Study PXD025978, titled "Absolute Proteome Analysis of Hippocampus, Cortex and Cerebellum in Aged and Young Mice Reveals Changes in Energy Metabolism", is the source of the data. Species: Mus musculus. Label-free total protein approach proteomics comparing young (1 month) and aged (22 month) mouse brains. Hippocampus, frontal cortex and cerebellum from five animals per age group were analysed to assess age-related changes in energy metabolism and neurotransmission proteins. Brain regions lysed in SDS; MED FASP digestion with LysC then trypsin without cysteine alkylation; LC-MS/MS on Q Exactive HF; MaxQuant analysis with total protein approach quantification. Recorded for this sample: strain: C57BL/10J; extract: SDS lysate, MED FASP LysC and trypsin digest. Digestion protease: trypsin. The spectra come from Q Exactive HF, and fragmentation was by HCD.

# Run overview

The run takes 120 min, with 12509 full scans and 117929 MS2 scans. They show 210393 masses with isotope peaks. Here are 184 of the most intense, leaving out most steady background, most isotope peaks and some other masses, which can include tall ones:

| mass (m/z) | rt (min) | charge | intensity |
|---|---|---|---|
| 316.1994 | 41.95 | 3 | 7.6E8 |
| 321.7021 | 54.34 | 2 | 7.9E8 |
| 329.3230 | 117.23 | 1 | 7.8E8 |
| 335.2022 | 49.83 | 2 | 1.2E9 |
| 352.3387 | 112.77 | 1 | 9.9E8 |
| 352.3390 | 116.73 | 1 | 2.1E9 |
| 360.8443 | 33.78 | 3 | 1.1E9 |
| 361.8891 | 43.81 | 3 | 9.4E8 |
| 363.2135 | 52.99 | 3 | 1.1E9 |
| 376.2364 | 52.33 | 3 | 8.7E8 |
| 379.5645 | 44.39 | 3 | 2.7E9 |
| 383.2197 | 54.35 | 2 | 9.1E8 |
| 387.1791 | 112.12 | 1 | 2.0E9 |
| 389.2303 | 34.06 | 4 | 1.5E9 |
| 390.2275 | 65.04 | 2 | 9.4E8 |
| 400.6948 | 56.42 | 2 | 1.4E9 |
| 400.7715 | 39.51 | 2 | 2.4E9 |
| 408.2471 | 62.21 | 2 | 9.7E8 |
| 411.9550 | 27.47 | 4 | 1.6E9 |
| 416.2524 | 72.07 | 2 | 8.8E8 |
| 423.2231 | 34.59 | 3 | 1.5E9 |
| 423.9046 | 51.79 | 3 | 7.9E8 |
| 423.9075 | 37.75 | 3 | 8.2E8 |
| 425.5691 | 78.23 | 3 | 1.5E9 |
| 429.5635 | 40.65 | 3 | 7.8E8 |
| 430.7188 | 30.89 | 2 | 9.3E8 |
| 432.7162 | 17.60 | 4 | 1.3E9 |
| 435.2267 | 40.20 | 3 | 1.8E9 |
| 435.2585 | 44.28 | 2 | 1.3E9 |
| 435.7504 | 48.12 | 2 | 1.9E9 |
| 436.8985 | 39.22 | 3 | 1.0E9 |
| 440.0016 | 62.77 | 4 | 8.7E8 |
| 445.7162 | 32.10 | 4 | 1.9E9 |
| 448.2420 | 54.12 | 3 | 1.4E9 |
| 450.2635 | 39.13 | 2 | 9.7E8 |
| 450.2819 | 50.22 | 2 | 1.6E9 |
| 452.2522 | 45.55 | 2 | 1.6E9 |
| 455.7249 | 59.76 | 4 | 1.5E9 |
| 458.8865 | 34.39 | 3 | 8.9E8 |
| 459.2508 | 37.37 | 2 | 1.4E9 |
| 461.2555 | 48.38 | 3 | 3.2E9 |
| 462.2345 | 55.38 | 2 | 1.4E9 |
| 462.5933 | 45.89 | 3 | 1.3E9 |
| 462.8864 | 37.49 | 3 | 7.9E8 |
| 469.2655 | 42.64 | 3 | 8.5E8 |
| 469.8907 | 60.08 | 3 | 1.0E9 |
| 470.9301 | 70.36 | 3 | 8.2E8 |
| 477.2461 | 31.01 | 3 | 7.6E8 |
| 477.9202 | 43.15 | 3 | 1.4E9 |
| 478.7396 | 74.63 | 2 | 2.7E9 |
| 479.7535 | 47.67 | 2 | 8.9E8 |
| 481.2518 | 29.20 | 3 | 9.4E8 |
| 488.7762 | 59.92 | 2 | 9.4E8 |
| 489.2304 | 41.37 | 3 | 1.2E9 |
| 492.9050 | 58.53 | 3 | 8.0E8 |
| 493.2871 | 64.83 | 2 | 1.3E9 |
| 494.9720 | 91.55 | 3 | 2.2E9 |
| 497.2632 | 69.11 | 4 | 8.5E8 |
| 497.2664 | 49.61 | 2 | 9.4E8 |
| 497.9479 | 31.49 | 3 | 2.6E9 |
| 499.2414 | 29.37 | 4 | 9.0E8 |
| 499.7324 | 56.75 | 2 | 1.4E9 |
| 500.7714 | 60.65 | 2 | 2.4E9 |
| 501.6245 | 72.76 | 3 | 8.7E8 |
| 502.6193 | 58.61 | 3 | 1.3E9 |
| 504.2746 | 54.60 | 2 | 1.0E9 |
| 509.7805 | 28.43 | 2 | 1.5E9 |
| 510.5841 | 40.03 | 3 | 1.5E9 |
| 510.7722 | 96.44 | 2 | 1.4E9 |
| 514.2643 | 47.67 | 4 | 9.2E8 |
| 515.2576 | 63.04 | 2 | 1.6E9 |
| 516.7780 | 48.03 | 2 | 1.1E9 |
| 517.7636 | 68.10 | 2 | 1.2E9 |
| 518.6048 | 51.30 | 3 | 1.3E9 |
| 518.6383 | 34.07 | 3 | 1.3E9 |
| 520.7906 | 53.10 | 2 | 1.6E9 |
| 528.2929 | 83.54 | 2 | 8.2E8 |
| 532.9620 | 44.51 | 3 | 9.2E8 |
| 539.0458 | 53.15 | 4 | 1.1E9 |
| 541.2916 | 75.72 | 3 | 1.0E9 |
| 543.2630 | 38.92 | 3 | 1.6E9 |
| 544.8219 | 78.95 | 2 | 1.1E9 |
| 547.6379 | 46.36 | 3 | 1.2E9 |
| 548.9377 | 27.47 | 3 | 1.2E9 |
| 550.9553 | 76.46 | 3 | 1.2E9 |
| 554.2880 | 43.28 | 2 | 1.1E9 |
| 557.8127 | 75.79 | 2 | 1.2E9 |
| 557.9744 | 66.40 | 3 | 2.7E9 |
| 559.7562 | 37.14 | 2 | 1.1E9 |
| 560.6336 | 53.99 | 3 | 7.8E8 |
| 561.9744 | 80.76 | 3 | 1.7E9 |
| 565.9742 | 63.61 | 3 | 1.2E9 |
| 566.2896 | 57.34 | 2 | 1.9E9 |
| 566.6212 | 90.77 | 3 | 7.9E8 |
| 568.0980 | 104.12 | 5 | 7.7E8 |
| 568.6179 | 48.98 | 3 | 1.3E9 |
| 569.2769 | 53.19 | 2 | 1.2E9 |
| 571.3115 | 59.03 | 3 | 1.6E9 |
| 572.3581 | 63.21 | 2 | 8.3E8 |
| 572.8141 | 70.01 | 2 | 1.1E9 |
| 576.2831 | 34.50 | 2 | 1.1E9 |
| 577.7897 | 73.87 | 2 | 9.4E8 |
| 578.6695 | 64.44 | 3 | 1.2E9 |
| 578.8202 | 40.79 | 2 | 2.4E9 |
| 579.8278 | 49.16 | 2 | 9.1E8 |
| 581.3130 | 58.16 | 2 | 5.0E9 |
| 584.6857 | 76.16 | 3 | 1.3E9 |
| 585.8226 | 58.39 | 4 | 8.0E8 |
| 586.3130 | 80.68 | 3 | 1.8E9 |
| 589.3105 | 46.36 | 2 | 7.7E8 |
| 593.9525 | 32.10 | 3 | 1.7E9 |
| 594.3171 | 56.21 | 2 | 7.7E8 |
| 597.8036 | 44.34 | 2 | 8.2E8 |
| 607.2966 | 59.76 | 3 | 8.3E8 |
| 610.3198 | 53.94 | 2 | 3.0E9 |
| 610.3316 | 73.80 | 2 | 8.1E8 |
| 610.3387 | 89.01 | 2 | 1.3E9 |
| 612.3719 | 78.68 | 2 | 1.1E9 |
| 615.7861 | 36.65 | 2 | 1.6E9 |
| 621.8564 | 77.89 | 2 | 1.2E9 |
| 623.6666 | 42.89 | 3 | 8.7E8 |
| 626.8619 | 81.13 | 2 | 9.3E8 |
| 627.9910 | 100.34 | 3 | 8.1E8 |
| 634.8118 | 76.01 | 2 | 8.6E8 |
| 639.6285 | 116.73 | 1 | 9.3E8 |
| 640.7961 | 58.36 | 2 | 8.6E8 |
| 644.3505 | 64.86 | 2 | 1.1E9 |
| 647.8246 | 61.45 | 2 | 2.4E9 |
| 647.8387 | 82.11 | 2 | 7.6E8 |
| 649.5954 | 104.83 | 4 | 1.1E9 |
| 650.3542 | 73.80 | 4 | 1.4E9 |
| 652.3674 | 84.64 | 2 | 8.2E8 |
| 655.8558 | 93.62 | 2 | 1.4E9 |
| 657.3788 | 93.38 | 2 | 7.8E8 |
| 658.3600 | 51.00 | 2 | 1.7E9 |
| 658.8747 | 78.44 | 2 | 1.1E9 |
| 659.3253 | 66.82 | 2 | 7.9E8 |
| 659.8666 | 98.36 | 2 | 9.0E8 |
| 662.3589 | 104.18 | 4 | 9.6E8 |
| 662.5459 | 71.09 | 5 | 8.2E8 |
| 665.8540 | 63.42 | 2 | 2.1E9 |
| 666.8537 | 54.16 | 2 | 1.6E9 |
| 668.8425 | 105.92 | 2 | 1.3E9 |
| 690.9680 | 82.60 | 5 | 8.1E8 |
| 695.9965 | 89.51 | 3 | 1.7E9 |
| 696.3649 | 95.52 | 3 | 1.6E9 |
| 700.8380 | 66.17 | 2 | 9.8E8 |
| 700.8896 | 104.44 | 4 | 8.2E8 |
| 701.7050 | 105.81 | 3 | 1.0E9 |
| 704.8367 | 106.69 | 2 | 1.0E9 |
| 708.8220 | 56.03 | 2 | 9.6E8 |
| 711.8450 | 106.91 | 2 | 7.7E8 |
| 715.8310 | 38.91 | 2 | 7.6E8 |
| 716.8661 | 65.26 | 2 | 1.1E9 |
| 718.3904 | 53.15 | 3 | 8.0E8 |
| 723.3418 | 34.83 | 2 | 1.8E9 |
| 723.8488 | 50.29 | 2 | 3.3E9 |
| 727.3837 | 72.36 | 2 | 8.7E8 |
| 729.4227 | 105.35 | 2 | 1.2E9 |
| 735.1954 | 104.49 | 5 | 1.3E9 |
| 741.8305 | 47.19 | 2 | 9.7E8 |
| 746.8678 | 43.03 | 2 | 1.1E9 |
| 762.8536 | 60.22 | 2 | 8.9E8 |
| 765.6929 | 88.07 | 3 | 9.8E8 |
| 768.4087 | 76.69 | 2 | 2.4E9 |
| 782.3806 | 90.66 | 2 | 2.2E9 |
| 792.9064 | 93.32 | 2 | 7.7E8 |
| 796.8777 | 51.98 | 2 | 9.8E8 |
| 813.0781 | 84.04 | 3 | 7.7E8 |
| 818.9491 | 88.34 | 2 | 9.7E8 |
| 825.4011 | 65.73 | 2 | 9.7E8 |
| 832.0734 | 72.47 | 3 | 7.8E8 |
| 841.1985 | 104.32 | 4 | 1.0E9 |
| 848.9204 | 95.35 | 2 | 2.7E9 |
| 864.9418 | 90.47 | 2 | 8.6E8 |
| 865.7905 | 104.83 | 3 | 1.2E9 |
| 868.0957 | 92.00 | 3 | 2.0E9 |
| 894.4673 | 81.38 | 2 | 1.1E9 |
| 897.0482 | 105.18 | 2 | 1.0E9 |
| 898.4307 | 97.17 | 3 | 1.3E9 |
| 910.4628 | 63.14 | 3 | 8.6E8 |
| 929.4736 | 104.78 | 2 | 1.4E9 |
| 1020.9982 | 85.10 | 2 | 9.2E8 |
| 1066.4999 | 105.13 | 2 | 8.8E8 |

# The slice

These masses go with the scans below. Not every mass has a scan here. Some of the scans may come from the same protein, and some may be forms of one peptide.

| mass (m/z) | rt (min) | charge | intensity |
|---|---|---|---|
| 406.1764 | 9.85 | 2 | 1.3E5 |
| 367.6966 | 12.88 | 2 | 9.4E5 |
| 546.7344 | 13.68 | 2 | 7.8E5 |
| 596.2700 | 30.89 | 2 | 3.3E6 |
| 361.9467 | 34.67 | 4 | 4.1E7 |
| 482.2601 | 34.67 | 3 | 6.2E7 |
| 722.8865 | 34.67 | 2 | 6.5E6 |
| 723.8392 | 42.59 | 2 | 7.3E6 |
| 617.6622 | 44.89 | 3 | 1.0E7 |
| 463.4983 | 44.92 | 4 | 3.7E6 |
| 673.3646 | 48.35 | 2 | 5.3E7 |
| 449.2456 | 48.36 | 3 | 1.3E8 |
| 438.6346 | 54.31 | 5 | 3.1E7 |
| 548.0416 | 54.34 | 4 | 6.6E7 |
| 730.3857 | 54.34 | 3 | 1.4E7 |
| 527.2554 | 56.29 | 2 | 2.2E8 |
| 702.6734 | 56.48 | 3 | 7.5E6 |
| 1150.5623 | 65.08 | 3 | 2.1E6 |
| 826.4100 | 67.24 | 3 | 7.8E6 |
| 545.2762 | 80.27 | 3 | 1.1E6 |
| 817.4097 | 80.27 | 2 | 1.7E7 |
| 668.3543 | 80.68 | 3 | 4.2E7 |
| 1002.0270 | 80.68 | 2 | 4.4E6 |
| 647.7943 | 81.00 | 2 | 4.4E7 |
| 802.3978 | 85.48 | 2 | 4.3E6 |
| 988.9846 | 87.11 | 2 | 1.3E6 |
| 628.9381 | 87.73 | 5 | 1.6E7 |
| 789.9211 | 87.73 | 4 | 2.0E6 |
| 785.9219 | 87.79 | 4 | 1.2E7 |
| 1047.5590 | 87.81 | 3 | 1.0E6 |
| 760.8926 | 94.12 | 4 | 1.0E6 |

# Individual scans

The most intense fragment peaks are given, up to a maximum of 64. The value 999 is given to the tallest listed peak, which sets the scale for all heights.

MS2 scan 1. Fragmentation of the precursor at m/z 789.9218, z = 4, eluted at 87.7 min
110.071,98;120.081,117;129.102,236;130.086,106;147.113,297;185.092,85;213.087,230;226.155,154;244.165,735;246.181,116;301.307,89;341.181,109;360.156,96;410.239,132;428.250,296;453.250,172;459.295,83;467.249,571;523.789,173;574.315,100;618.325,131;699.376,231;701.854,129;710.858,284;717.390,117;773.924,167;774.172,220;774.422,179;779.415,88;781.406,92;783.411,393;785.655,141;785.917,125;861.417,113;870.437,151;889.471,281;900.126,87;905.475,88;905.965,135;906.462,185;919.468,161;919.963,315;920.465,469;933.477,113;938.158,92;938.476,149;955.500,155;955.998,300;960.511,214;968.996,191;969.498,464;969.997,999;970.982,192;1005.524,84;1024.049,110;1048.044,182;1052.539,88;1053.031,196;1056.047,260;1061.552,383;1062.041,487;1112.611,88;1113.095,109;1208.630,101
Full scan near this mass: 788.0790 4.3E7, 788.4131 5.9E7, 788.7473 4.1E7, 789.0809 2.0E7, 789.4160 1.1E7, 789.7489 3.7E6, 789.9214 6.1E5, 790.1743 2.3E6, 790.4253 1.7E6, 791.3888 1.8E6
Suggested sequence: REIAGATPHITAAEGRLHNM(+15.99)IVDLDNVVK
Confidence: 90%
From: MICOS complex subunit Mic60 (Immt, Q8CAQ8)
Annotated peaks:
- imm. H, 110.07
- y1-18, 129.10
- y1-17, 130.09
- y1, 147.11
- y2, 246.18
- b7-18^2, 341.18
- b4-17, 453.25
- y4, 459.30
- b9^2, 467.25
- b10^2, 523.79
- y5, 574.32
- b7, 699.38
- parent-64^4, 773.92
- parent-64^4 iso1, 774.17
- parent-64^4 iso2, 774.42
- parent-17^4, 785.66
- b25^3, 900.13
- b9, 933.48
- y17^2, 970.00
- y18^2, 1005.52
- y19-64^2, 1024.05
- y19^2, 1056.05

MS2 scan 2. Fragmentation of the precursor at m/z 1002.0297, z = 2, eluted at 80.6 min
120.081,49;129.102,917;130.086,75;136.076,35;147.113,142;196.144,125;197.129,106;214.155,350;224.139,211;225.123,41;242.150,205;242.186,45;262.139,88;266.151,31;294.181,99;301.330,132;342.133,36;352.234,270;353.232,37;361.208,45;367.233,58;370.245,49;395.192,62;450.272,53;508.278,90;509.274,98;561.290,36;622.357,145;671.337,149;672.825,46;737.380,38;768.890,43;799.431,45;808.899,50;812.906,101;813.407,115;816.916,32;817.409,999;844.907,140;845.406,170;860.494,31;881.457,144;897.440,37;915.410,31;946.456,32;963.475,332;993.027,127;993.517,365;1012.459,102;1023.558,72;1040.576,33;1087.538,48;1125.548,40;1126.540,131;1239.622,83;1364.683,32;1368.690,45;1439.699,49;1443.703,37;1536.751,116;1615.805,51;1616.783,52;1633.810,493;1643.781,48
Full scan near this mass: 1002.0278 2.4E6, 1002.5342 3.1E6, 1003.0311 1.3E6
Suggested sequence: QLKPPAELYPEDINTFK
Confidence: 99%
From: MICOS complex subunit Mic60 (Immt, Q8CAQ8)
Annotated peaks:
- imm. F, 120.08
- y1-18, 129.10
- y1-17, 130.09
- imm. Y, 136.08
- y1, 147.11
- a2, 214.16
- b2-18, 224.14
- b2-17, 225.12
- b2, 242.15
- internal LK, 242.19
- internal PPA, 266.15
- y2, 294.18
- b3-18, 352.23
- b3, 370.25
- internal PPAE, 395.19
- b4-17, 450.27
- internal PPAEL, 508.28
- y4, 509.27
- y5, 622.36
- internal PPAELY, 671.34
- y6, 737.38
- y13^2, 768.89
- y14-17^2, 808.90
- y14^2, 817.41
- b8-17, 860.49
- y15^2, 881.46
- y8-17, 946.46
- y8, 963.48
- parent-18^2, 993.03
- parent-17^2, 993.52
- b9-17, 1023.56
- b9, 1040.58
- y9, 1126.54
- y10, 1239.62
- b12-17, 1364.68
- y12, 1439.70
- y13, 1536.75
- y14-18, 1615.81
- y14-17, 1616.78
- y14, 1633.81

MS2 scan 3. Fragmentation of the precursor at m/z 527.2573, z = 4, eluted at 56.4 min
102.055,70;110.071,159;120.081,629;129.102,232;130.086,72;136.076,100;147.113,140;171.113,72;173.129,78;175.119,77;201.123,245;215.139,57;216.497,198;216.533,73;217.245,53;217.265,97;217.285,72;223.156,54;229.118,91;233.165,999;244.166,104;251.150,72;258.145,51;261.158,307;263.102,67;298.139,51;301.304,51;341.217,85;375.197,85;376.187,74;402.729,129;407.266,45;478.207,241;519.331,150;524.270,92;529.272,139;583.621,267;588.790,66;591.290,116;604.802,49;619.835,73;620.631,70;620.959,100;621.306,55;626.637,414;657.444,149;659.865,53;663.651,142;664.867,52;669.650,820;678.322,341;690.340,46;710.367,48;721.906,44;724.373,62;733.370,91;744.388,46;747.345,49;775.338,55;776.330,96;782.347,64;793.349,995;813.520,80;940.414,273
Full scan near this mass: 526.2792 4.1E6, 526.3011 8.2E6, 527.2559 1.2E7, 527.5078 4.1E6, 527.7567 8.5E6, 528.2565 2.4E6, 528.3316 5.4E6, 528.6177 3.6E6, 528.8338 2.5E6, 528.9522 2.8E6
Suggested sequence: VEEVRDAMENEMRTQLR
Confidence: 99%
From: MICOS complex subunit Mic60 (Immt, Q8CAQ8)
Annotated peaks:
- imm. E, 102.06
- y1, 175.12
- a2, 201.12
- b2, 229.12
- y6^2, 402.73
- y8^2, 524.27
- y14^3, 583.62
- y9^2, 588.79
- y15^3, 626.64
- y16^3, 669.65
- y12^2, 747.35
Another precursor seems to contribute: LFDSICNNK/2 at m/z 527.26, with y1 147.11, b2 261.16, y3 375.20, b3 376.19, y4 478.21, y5 591.29, y6 678.32, b7 793.35, y8 940.41

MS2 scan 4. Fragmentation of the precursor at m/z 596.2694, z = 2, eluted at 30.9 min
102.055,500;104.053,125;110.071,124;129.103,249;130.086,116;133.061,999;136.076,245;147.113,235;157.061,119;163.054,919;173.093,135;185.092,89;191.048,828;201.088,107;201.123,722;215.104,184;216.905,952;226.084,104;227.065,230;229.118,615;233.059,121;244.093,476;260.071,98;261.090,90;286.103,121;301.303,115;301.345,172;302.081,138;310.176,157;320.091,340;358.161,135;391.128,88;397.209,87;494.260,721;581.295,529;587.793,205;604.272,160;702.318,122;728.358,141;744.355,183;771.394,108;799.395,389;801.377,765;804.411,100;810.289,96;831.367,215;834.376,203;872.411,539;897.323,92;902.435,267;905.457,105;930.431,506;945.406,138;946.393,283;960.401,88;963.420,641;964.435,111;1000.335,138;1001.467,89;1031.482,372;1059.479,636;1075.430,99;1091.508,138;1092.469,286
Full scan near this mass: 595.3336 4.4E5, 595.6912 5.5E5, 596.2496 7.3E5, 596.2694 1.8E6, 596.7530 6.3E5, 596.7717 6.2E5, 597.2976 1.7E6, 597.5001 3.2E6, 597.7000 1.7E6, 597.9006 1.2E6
Suggested sequence: VEEVRDAMEN
Confidence: 99%
From: MICOS complex subunit Mic60 (Immt, Q8CAQ8)
Annotated peaks:
- imm. E, 102.06
- imm. M, 104.05
- y1, 133.06
- a2, 201.12
- b2, 229.12
- y2-18, 244.09
- b3, 358.16
- b6, 728.36
- b7, 799.40
- y7, 834.38
- a8, 902.44
- b8, 930.43
- y8-18, 945.41
- y8-17, 946.39
- y8, 963.42
- a9, 1031.48
- b9, 1059.48
- y9-17, 1075.43
- y9, 1092.47

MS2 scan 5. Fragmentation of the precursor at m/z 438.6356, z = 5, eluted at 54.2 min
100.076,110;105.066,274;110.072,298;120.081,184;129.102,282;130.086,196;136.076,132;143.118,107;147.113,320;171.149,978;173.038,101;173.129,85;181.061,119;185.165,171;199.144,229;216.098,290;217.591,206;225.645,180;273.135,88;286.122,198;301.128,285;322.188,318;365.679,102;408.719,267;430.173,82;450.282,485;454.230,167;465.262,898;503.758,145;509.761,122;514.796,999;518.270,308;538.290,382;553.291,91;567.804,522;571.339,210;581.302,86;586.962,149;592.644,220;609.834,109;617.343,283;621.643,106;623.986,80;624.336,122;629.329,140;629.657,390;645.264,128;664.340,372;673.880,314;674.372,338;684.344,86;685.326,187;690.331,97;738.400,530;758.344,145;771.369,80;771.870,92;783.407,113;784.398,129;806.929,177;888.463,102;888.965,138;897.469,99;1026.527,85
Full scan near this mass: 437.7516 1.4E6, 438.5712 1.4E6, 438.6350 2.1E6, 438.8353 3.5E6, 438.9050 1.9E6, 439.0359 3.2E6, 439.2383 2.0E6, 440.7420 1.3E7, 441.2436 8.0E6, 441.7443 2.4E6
Suggested sequence: VVSQYHELVVQARDDFRK
Confidence: 99%
From: MICOS complex subunit Mic60 (Immt, Q8CAQ8)
Annotated peaks:
- imm. H, 110.07
- imm. F, 120.08
- y1-18, 129.10
- y1-17, 130.09
- imm. Y, 136.08
- y1, 147.11
- a2, 171.15
- b2, 199.14
- internal SQ, 216.10
- y3^2, 225.65
- internal YH-28, 273.14
- internal YH, 301.13
- internal YHE, 430.17
- y3, 450.28
- y8-17^2, 509.76
- y8^2, 518.27
- y13^3, 538.29
- y9^2, 567.80
- y14^3, 592.64
- y10^2, 617.34
- b16^3, 629.66
- y16^3, 664.34
- y11^2, 673.88
- y12^2, 738.40
- y13^2, 806.93
- y14^2, 888.46
- y14^2 iso1, 888.97

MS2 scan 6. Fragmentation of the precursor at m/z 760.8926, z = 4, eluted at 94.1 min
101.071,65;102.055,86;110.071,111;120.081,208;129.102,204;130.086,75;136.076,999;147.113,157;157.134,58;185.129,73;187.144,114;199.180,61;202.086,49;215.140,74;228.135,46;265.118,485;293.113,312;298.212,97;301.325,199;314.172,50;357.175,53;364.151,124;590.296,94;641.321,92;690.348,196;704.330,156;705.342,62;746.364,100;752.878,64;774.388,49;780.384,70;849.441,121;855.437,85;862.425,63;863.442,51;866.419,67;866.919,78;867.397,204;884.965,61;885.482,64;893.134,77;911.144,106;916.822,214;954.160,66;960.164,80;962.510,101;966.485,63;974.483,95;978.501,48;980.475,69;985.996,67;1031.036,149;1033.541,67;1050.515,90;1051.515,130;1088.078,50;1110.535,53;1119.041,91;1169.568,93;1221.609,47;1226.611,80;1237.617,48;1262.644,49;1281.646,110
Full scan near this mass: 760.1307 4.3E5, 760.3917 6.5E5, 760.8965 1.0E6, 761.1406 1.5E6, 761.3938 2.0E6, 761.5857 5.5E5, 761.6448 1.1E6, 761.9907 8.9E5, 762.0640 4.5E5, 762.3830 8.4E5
Suggested sequence: YEALLLTHETSIRYLQEIYNSNNQK
Confidence: 99%
From: Fibrinogen gamma chain (Fgg, Q8VCM7)
Annotated peaks:
- imm. Q, 101.07
- imm. E, 102.06
- imm. H, 110.07
- y1-18, 129.10
- y1-17, 130.09
- imm. Y, 136.08
- y1, 147.11
- internal AL-28, 157.13
- internal AL, 185.13
- internal LT-28, 187.14
- internal LT, 215.14
- a2, 265.12
- b2, 293.11
- internal ALL, 298.21
- internal EAL, 314.17
- b3, 364.15
- y5, 590.30
- y6, 704.33
- y18^3, 746.36
- y21^3, 855.44
- y7, 867.40
- y22^3, 893.13
- y23^3, 916.82
- y8, 980.48
- y16^2, 986.00
- b17^2, 1031.04
- y17^2, 1050.52
- y18-17^2, 1110.54
- y18^2, 1119.04
- y19^2, 1169.57

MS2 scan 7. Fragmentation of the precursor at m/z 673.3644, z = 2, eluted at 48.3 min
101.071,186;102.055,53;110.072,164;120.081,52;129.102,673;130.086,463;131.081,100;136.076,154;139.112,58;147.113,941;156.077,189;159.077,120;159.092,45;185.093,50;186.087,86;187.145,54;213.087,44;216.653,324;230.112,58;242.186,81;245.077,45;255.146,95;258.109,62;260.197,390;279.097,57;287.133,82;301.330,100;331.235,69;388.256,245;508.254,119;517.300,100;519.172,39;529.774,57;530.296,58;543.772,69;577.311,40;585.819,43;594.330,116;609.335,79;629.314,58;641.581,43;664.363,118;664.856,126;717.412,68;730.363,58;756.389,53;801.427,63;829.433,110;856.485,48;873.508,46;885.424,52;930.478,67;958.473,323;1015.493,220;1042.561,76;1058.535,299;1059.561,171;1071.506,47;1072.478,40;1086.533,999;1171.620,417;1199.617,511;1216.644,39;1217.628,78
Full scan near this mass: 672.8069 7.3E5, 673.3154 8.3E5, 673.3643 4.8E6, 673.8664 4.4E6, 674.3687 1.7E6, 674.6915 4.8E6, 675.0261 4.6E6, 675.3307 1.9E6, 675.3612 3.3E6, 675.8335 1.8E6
Suggested sequence: SAQWRTVEGALK
Confidence: 99%
From: MICOS complex subunit Mic60 (Immt, Q8CAQ8)
Annotated peaks:
- imm. Q, 101.07
- imm. E, 102.06
- y1-18, 129.10
- y1-17, 130.09
- a2, 131.08
- y1, 147.11
- b2, 159.08
- imm. W, 159.09
- y2-18, 242.19
- internal EGA, 258.11
- y2, 260.20
- b3, 287.13
- y3, 331.24
- y4, 388.26
- b9^2, 508.25
- y5, 517.30
- y9^2, 530.30
- b10^2, 543.77
- y10-17^2, 585.82
- y10^2, 594.33
- b5, 629.31
- parent-18^2, 664.36
- parent-17^2, 664.86
- y7, 717.41
- b6, 730.36
- b7, 829.43
- y8-17, 856.49
- y8, 873.51
- a8, 930.48
- b8, 958.47
- b9, 1015.49
- y9-17, 1042.56
- a10, 1058.54
- b10, 1086.53
- a11, 1171.62
- b11, 1199.62

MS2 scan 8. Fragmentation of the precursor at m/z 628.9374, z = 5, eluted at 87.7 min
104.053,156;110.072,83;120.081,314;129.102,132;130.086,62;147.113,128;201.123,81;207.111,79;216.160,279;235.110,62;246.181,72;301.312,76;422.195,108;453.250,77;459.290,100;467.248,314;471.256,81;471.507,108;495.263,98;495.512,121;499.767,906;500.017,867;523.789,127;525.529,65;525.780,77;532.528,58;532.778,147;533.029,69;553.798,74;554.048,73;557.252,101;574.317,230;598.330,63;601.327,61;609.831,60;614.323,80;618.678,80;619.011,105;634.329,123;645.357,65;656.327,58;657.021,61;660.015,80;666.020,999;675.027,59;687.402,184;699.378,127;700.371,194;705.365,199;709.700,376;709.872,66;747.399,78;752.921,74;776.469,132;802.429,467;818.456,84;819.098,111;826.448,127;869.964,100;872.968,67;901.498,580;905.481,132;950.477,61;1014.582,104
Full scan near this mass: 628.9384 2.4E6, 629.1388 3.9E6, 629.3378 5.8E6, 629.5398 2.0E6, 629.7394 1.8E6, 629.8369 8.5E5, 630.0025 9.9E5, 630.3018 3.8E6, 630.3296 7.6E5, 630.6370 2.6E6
Compared with scan 1, this peptide measures about 16.01 Da lighter. Shared peaks include that scan's b7, b9^2, b10^2, y1, y2, y4 and y5.
Suggested sequence: REIAGATPHITAAEGRLHNMIVDLDNVVK
Confidence: 99%
From: MICOS complex subunit Mic60 (Immt, Q8CAQ8)
Annotated peaks:
- imm. M, 104.05
- imm. H, 110.07
- y1-18, 129.10
- y1-17, 130.09
- y1, 147.11
- y2, 246.18
- b4-17, 453.25
- y4, 459.29
- b9^2, 467.25
- b10^2, 523.79
- y5, 574.32
- b6, 598.33
- b12^2, 609.83
- b13^2, 645.36
- b19^3, 666.02
- y6, 687.40
- b7, 699.38
- b20^3, 709.70
- b14^2, 709.87
- b21^3, 747.40
- y7, 802.43
- b17^2, 872.97
- y8, 901.50
- y9, 1014.58

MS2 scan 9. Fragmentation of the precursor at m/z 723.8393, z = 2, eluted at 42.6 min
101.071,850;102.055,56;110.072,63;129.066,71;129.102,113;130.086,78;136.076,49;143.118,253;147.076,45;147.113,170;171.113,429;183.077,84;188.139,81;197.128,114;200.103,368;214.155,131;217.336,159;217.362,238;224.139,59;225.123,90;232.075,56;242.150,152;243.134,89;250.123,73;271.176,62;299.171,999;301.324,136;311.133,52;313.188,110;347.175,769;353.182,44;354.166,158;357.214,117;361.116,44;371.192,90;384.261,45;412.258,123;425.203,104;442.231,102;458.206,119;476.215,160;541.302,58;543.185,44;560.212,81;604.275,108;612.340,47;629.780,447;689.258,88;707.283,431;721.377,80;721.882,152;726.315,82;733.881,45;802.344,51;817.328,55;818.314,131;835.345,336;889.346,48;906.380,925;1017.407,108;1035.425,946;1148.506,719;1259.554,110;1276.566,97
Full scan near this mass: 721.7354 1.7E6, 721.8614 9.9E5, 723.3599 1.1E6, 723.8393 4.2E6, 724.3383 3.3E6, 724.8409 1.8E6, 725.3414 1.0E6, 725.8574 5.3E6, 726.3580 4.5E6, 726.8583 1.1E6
Suggested sequence: VAQLEAQCQEPCK
Confidence: 99%
From: Fibrinogen gamma chain (Fgg, Q8VCM7)
Annotated peaks:
- imm. Q, 101.07
- imm. E, 102.06
- y1-18, 129.10
- y1-17, 130.09
- a2, 143.12
- y1, 147.11
- b2, 171.11
- internal AQ, 200.10
- internal QL-28, 214.16
- internal LE-18, 225.12
- internal QC, 232.08
- internal QL, 242.15
- internal LE, 243.13
- y2, 250.12
- a3, 271.18
- b3, 299.17
- internal AQL, 313.19
- y3, 347.18
- internal QLE-18, 353.18
- internal CQE, 361.12
- internal QLE, 371.19
- a4, 384.26
- b4, 412.26
- internal AQLE, 442.23
- y4-18, 458.21
- y4, 476.22
- b5, 541.30
- y5, 604.28
- b6, 612.34
- y11-18^2, 629.78
- y6, 707.28
- y7-18, 817.33
- y7-17, 818.31
- y7, 835.35
- y8-17, 889.35
- y8, 906.38
- y9-18, 1017.41
- y9, 1035.43
- y10, 1148.51
- y11, 1276.57

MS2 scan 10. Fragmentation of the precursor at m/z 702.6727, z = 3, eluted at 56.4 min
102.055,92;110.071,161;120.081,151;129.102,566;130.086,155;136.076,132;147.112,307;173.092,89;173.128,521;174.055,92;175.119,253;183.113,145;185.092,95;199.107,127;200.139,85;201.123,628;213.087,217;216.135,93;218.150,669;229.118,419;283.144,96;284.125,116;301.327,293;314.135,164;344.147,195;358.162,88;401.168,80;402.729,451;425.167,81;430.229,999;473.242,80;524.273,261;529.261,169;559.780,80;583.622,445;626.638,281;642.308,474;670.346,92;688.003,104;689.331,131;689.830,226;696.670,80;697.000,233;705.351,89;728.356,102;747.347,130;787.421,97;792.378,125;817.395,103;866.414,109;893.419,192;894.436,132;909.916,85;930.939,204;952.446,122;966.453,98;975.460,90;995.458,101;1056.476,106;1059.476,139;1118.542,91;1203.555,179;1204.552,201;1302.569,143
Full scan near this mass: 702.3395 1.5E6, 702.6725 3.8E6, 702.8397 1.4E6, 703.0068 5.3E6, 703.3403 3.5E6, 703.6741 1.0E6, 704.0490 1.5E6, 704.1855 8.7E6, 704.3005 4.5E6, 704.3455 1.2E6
Same neutral mass as scan 3, in a different charge state and at about the same time. Recurring here: that scan's b2, y1, y6^2, y8^2, y12^2, y14^3 and y15^3.
Suggested sequence: VEEVRDAMENEMRTQLR
Confidence: 99%
From: MICOS complex subunit Mic60 (Immt, Q8CAQ8)
Annotated peaks:
- imm. E, 102.06
- y1, 175.12
- a2, 201.12
- b2, 229.12
- b3, 358.16
- y6^2, 402.73
- y8^2, 524.27
- y14^3, 583.62
- y15^3, 626.64
- y11^2, 689.83
- parent-18^3, 696.67
- parent-17^3, 697.00
- b6, 728.36
- y12^2, 747.35
- y6-17, 787.42
- y14-17^2, 866.41
- b15^2, 909.92
- y15-17^2, 930.94
- b16^2, 966.45
- y16-17^2, 995.46
- b9, 1059.48
- b11, 1302.57

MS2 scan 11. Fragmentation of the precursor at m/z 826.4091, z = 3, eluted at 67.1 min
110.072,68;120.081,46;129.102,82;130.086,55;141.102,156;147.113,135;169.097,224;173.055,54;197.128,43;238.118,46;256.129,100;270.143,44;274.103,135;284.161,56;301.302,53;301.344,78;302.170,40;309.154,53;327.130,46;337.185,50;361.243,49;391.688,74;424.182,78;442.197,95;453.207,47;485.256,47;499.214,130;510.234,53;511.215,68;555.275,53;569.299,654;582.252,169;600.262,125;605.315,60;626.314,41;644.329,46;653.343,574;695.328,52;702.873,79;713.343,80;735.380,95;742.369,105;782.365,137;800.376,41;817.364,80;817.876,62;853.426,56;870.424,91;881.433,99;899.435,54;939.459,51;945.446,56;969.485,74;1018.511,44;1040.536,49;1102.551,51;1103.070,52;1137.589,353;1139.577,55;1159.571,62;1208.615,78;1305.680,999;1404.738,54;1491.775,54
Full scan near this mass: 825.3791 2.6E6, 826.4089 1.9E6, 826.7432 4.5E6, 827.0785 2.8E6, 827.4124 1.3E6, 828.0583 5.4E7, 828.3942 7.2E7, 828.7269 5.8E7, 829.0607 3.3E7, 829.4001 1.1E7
Suggested sequence: GDTPASAGDTLSVPAPAVQHEDTIK
Confidence: 99%
From: a variant or close relative of MICOS complex subunit Mic60 (Immt, Q8CAQ8)
Annotated peaks:
- imm. H, 110.07
- y1-18, 129.10
- y1-17, 130.09
- internal PA-28, 141.10
- y1, 147.11
- internal PA, 169.10
- b2, 173.06
- internal VP, 197.13
- internal PAS-18, 238.12
- internal PAS, 256.13
- internal TPA, 270.14
- b3, 274.10
- internal SVP, 284.16
- internal TLS, 302.17
- internal PAPA, 337.19
- y3, 361.24
- b5-18, 424.18
- b5, 442.20
- y8^2, 485.26
- internal PASAGD, 499.21
- b6-18, 511.22
- y10^2, 569.30
- b7-18, 582.25
- b7, 600.26
- y5, 605.32
- y12-18^2, 644.33
- y12^2, 653.34
- y13^2, 702.87
- y22^3, 735.38
- y6, 742.37
- y7, 870.42
- y8, 969.49
- y20^2, 1018.51
- y9, 1040.54
- y22^2, 1102.55
- y10, 1137.59
- y11, 1208.62
- y12, 1305.68
- y13, 1404.74
- y14, 1491.78

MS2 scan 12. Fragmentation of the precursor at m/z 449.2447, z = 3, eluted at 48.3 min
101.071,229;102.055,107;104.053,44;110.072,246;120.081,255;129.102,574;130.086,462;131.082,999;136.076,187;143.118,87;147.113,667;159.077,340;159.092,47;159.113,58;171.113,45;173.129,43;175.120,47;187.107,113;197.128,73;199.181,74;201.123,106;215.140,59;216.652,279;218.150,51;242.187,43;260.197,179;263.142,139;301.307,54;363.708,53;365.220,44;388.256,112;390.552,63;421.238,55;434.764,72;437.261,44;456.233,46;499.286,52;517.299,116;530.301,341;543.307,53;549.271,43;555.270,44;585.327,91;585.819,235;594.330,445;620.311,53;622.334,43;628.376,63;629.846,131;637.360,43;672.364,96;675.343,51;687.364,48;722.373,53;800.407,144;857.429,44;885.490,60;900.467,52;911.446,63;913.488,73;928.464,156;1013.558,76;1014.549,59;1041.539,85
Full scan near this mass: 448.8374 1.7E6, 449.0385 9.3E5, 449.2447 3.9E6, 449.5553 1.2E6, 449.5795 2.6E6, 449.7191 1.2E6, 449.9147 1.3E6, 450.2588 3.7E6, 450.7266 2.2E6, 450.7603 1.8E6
Same neutral mass as scan 7, in a different charge state and at about the same time. Recurring here: that scan's b2, y1, y2, y4, y5, y9^2 and y10^2.
Suggested sequence: SAQWRTVEGALK
Confidence: 99%
From: MICOS complex subunit Mic60 (Immt, Q8CAQ8)
Annotated peaks:
- imm. Q, 101.07
- imm. E, 102.06
- y1-18, 129.10
- y1-17, 130.09
- a2, 131.08
- y1, 147.11
- b2, 159.08
- imm. W, 159.09
- internal TV-28, 173.13
- internal TV, 201.12
- y2-18, 242.19
- y2, 260.20
- y4, 388.26
- y8^2, 437.26
- y5-18, 499.29
- y5, 517.30
- y9^2, 530.30
- internal WRTV, 543.31
- y10-18^2, 585.33
- y10-17^2, 585.82
- y10^2, 594.33
- y11^2, 629.85

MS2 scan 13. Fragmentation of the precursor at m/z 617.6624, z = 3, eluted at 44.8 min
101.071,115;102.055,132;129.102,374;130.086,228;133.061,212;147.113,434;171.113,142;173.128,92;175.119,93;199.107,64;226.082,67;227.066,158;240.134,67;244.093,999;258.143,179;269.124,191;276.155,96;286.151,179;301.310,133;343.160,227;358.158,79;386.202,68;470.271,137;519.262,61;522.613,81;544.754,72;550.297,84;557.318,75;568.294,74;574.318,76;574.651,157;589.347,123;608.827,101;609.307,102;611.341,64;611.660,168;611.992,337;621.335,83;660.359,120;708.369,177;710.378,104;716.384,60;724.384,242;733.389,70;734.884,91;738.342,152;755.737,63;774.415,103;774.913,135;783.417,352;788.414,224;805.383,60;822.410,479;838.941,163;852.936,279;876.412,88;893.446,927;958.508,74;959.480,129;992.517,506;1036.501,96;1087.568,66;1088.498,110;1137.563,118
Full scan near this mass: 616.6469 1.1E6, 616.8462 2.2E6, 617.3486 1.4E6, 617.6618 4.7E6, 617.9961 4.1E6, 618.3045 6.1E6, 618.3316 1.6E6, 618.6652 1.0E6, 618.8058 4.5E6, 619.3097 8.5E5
Suggested sequence: ERPPEEVAARLAQQEK
Confidence: 99%
From: MICOS complex subunit Mic60 (Immt, Q8CAQ8)
Annotated peaks:
- imm. Q, 101.07
- a1, 102.06
- y1-18, 129.10
- y1-17, 130.09
- y1, 147.11
- y2-18, 258.14
- b2-17, 269.12
- y2, 276.16
- b2, 286.15
- internal EEV, 358.16
- y3-18, 386.20
- y14^3, 522.61
- y10^2, 557.32
- b10^2, 568.29
- y15^3, 574.65
- b5, 609.31
- parent-18^3, 611.66
- parent-17^3, 611.99
- b12^2, 660.36
- y6, 716.38
- b13^2, 724.38
- y13^2, 734.88
- b6, 738.34
- y14-18^2, 774.42
- y14-17^2, 774.91
- y14^2, 783.42
- b14^2, 788.41
- b15^2, 852.94
Another precursor seems to contribute: DQVANSAFVER/2 at m/z 618.31, with y1 175.12, b2 244.09, b3 343.16, y4 550.30, y5 621.34, y6 708.37, y7 822.41, y8 893.45, y9 992.52

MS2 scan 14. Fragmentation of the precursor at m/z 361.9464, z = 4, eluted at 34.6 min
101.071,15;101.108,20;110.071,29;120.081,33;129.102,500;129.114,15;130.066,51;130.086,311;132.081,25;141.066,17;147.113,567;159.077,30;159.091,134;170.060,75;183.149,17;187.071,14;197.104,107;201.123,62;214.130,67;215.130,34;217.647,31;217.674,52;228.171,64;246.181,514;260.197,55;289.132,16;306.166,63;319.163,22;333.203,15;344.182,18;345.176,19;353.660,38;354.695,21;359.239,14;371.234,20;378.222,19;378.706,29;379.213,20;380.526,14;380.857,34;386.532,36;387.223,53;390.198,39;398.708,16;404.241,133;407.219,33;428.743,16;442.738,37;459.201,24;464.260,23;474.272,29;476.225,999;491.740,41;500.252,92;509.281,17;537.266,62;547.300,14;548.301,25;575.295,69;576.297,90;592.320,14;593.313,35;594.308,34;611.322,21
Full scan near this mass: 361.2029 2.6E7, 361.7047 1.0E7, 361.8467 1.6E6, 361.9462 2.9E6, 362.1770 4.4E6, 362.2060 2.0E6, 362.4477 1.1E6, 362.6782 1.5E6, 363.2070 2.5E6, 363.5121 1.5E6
Suggested sequence: GESRRVAQDWLK
Confidence: 99%
From: MICOS complex subunit Mic60 (Immt, Q8CAQ8)
Annotated peaks:
- imm. Q, 101.07
- imm. K, 101.11
- y1-18, 129.10
- imm. R, 129.11
- y1-17, 130.09
- y1, 147.11
- a2, 159.08
- imm. W, 159.09
- b2, 187.07
- y3-17^2, 215.13
- y2, 260.20
- b7^2, 378.71
- b8^2, 442.74
- b9-17^2, 491.74
- b9^2, 500.25

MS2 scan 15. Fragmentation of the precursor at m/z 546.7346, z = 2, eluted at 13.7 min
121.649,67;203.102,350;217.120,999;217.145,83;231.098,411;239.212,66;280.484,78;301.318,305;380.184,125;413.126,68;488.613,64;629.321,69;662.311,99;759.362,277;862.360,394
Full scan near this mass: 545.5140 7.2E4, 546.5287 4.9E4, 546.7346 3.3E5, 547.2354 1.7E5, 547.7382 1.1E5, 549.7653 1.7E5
Suggested sequence: TECPNTNEGK
Confidence: 90%
From: MICOS complex subunit Mic60 (Immt, Q8CAQ8)
Annotated peaks:
- a2, 203.10
- b2, 231.10
- y7^2, 380.18
- y6, 662.31
- y7, 759.36
- y8, 862.36

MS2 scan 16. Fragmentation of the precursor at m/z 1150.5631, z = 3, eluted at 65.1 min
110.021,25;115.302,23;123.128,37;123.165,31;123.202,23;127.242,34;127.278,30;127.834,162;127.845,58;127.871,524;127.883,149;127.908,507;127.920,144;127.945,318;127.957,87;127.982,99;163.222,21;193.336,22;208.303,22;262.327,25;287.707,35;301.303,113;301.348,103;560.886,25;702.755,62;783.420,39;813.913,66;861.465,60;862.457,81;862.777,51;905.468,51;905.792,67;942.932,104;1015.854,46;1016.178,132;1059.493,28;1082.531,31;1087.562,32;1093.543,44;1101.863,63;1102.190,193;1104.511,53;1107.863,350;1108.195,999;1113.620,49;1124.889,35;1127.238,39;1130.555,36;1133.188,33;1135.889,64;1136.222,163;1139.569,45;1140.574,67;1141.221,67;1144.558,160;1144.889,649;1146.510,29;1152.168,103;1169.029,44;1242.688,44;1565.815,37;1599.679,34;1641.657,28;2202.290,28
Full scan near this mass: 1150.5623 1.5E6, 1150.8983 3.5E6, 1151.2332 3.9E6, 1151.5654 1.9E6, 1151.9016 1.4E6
Suggested sequence: STSETTEEAFSSSVRERPPEEVAARLAQQEK
Confidence: 60%
Close rivals: something unlisted (40%)
From: MICOS complex subunit Mic60 (Immt, Q8CAQ8), if the peptide is right
Annotated peaks:
- y14^2, 783.42
- y15^2, 861.47
- b17^2, 942.93
- b20^2, 1104.51
- y10, 1113.62
- parent-18^3, 1144.56
- parent-17^3, 1144.89
- b21^2, 1169.03
- y11, 1242.69
- y14, 1565.82

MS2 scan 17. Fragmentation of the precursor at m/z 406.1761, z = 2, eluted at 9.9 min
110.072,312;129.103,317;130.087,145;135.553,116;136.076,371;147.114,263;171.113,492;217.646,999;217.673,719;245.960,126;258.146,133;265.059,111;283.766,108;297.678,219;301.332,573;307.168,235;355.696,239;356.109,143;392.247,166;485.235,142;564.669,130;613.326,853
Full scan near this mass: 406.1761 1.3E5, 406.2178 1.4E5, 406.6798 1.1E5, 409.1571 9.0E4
Suggested sequence: KSCQDCK
Confidence: 35%
Close rivals: something unlisted (65%)
From: Fibroleukin (Fgl2, P12804), if the peptide is right
Annotated peaks:
- y1-18, 129.10
- y1-17, 130.09
- y1, 147.11

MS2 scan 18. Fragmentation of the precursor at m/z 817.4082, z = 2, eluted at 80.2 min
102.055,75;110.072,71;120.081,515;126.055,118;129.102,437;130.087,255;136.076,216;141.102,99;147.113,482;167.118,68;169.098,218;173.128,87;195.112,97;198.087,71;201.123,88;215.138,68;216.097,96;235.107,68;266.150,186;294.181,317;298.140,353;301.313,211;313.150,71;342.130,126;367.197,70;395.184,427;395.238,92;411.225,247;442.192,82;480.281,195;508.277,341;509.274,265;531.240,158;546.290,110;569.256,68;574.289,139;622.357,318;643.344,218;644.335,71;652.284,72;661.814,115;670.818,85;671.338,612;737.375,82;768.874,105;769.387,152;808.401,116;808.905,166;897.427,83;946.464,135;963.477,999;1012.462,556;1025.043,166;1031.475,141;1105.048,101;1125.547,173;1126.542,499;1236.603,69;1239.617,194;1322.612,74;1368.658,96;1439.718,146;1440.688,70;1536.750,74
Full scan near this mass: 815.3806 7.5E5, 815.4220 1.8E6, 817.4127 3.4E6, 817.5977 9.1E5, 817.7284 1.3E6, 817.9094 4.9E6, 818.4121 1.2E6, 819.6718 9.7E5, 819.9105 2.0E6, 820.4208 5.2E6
Against scan 2, the neutral mass is about 369.24 Da lighter. Recurring here: scan 2's y5, y6, y8, y9, y10, y12, y13 and y13^2. Shifted by that mass: that scan's b9 to 671.34 (b6 here).
Suggested sequence: PPAELYPEDINTFK
Confidence: 99%
From: MICOS complex subunit Mic60 (Immt, Q8CAQ8)
Annotated peaks:
- imm. E, 102.06
- imm. F, 120.08
- y1-18, 129.10
- y1-17, 130.09
- imm. Y, 136.08
- internal PA-28, 141.10
- y1, 147.11
- a2, 167.12
- internal PA, 169.10
- b2, 195.11
- internal NT-18, 198.09
- internal NT, 216.10
- b3, 266.15
- y2, 294.18
- internal PAE, 298.14
- internal PED, 342.13
- internal PAEL, 411.23
- a5, 480.28
- b5, 508.28
- y4, 509.27
- internal PEDIN, 569.26
- internal PAELY, 574.29
- y5, 622.36
- a6, 643.34
- b6, 671.34
- y6, 737.38
- y13^2, 768.87
- parent-18^2, 808.40
- parent-17^2, 808.91
- b8, 897.43
- y8, 963.48
- b9, 1012.46
- b10, 1125.55
- y9, 1126.54
- y10, 1239.62
- b12-18, 1322.61
- y11, 1368.66
- y12, 1439.72
- y13, 1536.75

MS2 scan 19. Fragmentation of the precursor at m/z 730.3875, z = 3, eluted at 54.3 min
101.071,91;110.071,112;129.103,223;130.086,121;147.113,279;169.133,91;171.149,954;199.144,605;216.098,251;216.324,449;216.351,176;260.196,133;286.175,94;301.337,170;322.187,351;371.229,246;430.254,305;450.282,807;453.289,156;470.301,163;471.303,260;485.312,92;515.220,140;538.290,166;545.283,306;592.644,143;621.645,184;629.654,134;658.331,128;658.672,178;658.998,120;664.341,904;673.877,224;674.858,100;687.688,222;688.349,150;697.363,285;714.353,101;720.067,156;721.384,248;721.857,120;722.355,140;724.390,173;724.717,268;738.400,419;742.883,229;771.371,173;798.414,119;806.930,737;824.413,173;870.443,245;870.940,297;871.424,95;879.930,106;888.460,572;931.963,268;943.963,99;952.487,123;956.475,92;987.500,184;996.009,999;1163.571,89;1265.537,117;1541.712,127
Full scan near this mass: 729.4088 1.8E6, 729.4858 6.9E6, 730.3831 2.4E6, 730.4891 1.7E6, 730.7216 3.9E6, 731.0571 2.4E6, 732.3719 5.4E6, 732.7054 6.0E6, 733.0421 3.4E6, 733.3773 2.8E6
The same neutral mass as scan 5, in a different charge state and at about the same time. The peaks in common include that scan's b2, y1, y3, y11^2, y12^2, y13^2, y14^2 and y16^3.
Suggested sequence: VVSQYHELVVQARDDFRK
Confidence: 99%
From: MICOS complex subunit Mic60 (Immt, Q8CAQ8)
Annotated peaks:
- imm. Q, 101.07
- imm. H, 110.07
- y1-18, 129.10
- y1-17, 130.09
- y1, 147.11
- a2, 171.15
- b2, 199.14
- internal SQ, 216.10
- b3, 286.18
- y3, 450.28
- y16^3, 664.34
- y11^2, 673.88
- y17^3, 697.36
- b6, 714.35
- parent-18^3, 724.39
- parent-17^3, 724.72
- y12^2, 738.40
- y13-17^2, 798.41
- y13^2, 806.93
- b15^2, 870.44
- b15^2 iso1, 870.94
- y14^2, 888.46
- b16^2, 943.96
- y15^2, 952.49
- b8, 956.48
- y16-17^2, 987.50
- y16^2, 996.01

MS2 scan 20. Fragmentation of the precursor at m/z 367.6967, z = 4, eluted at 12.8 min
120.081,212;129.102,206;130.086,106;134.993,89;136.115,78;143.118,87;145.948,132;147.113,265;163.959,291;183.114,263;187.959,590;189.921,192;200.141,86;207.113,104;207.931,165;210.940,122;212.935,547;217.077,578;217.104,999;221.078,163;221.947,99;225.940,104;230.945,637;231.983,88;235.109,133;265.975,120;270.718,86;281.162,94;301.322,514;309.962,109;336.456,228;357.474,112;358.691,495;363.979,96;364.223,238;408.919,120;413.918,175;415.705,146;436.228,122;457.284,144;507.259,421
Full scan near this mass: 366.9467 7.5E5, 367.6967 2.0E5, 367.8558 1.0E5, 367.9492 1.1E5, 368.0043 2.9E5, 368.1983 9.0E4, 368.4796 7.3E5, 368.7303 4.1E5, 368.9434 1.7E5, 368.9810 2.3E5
Suggested sequence: none found

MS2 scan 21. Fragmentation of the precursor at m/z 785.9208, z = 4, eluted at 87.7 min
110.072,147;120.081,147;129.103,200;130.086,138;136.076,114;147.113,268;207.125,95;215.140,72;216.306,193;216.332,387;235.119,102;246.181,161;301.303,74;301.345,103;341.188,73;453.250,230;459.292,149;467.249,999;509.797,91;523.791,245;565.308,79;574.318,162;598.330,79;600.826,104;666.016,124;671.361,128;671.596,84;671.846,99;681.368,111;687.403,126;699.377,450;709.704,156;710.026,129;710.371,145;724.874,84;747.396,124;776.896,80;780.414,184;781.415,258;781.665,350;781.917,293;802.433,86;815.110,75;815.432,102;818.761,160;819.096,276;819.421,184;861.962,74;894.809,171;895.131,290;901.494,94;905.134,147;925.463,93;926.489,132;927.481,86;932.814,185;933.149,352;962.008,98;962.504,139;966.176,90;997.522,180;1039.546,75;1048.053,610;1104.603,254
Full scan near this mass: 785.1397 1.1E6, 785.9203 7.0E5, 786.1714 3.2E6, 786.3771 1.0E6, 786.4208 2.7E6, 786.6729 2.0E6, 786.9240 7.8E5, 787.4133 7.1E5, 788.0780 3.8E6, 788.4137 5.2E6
The same neutral mass as scan 8, at another charge and at about the same time. The peaks in common include scan 8's b21^3, y1, y2, y4, y5, y6, y7 and y8.
Suggested sequence: REIAGATPHITAAEGRLHNMIVDLDNVVK
Confidence: 99%
From: MICOS complex subunit Mic60 (Immt, Q8CAQ8)
Annotated peaks:
- imm. H, 110.07
- y1-18, 129.10
- y1-17, 130.09
- y1, 147.11
- internal PH-28, 207.13
- internal IT, 215.14
- internal PH, 235.12
- y2, 246.18
- b7-18^2, 341.19
- b4-17, 453.25
- y4, 459.29
- b9^2, 467.25
- b10^2, 523.79
- b11-18^2, 565.31
- y5, 574.32
- b6, 598.33
- b12-18^2, 600.83
- b19^3, 666.02
- b7-18, 681.37
- y6, 687.40
- b7, 699.38
- b20^3, 709.70
- b21^3, 747.40
- b22^3, 780.41
- parent-18^4, 781.42
- parent-17^4, 781.67
- parent-17^4 iso1, 781.92
- y7, 802.43
- b23^3, 818.76
- b23^3 iso1, 819.10
- y15^2, 861.96
- y8, 901.49
- y16^2, 926.49
- b26^3, 932.81
- b26^3 iso1, 933.15
- y17^2, 962.01
- y17^2 iso1, 962.50
- y18^2, 997.52
- y19-17^2, 1039.55
- y19^2, 1048.05
- y20^2, 1104.60

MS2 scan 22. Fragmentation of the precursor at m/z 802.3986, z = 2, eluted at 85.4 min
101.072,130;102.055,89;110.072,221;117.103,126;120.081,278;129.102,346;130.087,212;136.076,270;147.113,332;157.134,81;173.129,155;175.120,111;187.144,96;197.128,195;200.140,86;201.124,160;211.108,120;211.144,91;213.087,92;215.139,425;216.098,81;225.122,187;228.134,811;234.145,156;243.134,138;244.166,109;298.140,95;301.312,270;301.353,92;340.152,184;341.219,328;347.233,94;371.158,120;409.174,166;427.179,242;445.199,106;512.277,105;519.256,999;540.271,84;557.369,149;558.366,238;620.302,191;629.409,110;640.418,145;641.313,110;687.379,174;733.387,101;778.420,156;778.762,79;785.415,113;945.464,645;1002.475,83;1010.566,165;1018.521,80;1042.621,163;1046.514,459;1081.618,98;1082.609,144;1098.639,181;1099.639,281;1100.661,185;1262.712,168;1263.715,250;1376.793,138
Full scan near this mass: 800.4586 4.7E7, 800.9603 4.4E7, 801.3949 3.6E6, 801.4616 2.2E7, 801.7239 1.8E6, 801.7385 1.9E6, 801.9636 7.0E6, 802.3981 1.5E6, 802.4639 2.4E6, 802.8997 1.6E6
Suggested sequence: ELDSITPDITPGW(+31.99)K
Confidence: 85%
Close rivals: something unlisted (15%)
From: MICOS complex subunit Mic60 (Immt, Q8CAQ8)
Annotated peaks:
- a1, 102.06
- y1-18, 129.10
- y1-17, 130.09
- y1, 147.11
- a2, 215.14
- b2-18, 225.12
- b2, 243.13
- b3-18, 340.15
- b4-18, 427.18
- y4, 519.26
- b5-18, 540.27
- y5, 620.30
- b6-18, 641.31
- y6, 733.39
- y8, 945.46
- y9, 1046.51

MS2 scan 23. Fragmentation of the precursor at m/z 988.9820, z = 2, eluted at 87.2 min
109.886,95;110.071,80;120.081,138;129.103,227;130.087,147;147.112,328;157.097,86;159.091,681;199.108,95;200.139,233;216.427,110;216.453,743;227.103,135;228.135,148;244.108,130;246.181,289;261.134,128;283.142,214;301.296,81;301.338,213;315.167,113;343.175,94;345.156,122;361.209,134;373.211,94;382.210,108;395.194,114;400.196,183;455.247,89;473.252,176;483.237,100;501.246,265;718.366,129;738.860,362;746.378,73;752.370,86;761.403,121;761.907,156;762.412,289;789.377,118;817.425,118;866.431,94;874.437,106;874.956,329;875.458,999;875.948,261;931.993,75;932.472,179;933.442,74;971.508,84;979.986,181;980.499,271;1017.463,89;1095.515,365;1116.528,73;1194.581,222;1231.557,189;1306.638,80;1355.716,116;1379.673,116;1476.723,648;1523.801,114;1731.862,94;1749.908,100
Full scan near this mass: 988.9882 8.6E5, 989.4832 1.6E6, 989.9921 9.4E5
Suggested sequence: GVWGTPGQVYDVEEVDVK
Confidence: 99%
From: Programmed cell death protein 4 (Pdcd4, Q61823)
Annotated peaks:
- a2, 129.10
- y1-17, 130.09
- y1, 147.11
- b2, 157.10
- imm. W, 159.09
- internal TP, 199.11
- internal QV-28, 200.14
- internal QV, 228.14
- internal WG, 244.11
- y2, 246.18
- internal PGQ, 283.14
- b3, 343.18
- internal WGT, 345.16
- y3, 361.21
- internal PGQV, 382.21
- b4, 400.20
- a5, 473.25
- b5-18, 483.24
- b5, 501.25
- y6, 718.37
- y13^2, 738.86
- y14^2, 789.38
- y7, 817.43
- y8, 932.47
- parent-18^2, 979.99
- y9, 1095.52
- y10, 1194.58
- y12, 1379.67
- y13, 1476.72

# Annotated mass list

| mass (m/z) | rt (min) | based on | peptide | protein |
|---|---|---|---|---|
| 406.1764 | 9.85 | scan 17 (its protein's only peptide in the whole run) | KSCQDCK (only a guess) | Fgl2, if the peptide is right (rests on one peptide) |
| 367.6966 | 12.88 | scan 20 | unassigned | - |
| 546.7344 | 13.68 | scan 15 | TECPNTNEGK | Immt |
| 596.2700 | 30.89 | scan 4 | VEEVRDAMEN | Immt |
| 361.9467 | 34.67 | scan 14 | GESRRVAQDWLK | Immt |
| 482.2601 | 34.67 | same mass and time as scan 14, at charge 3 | GESRRVAQDWLK | Immt |
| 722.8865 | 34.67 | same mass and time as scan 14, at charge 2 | GESRRVAQDWLK | Immt |
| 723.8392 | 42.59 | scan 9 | VAQLEAQCQEPCK | Fgg |
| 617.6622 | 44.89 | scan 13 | ERPPEEVAARLAQQEK | Immt |
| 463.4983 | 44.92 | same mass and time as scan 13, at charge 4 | ERPPEEVAARLAQQEK | Immt |
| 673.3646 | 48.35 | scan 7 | SAQWRTVEGALK | Immt |
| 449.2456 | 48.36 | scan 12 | SAQWRTVEGALK | Immt |
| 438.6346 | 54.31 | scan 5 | VVSQYHELVVQARDDFRK | Immt |
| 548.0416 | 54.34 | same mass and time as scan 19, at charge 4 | VVSQYHELVVQARDDFRK | Immt |
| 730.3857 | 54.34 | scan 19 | VVSQYHELVVQARDDFRK | Immt |
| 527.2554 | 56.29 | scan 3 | VEEVRDAMENEMRTQLR | Immt |
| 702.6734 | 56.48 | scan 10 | VEEVRDAMENEMRTQLR | Immt |
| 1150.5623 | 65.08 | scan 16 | STSETTEEAFSSSVRERPPEEVAARLAQQEK (uncertain) | Immt, if the peptide is right |
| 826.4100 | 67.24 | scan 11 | GDTPASAGDTLSVPAPAVQHEDTIK | a variant or close relative of Immt |
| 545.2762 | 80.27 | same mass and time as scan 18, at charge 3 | PPAELYPEDINTFK | Immt |
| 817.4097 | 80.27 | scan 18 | PPAELYPEDINTFK | Immt |
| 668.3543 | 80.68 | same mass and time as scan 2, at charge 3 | QLKPPAELYPEDINTFK | Immt |
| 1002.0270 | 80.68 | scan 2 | QLKPPAELYPEDINTFK | Immt |
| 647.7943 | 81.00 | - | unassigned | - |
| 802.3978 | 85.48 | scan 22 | ELDSITPDITPGW(+31.99)K | Immt |
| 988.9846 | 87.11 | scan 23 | GVWGTPGQVYDVEEVDVK | Pdcd4 |
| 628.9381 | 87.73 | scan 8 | REIAGATPHITAAEGRLHNMIVDLDNVVK | Immt |
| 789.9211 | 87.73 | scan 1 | REIAGATPHITAAEGRLHNM(+15.99)IVDLDNVVK | Immt |
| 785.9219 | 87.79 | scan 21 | REIAGATPHITAAEGRLHNMIVDLDNVVK | Immt |
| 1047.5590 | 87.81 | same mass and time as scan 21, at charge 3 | REIAGATPHITAAEGRLHNMIVDLDNVVK | Immt |
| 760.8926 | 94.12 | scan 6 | YEALLLTHETSIRYLQEIYNSNNQK | Fgg |

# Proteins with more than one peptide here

- Scans 1, 2, 3, 4, 5, 7, 8, 10, 11, 12, 13, 14, 15, 18, 19, 21 and 22: 12 peptides of MICOS complex subunit Mic60 (Immt, Q8CAQ8) or of its close relatives. Scan 16 may belong here too.
- Scans 6 and 9: 2 peptides of Fibrinogen gamma chain (Fgg, Q8VCM7). These scans cover residues 121-145 and 153-165 of its 436 residues.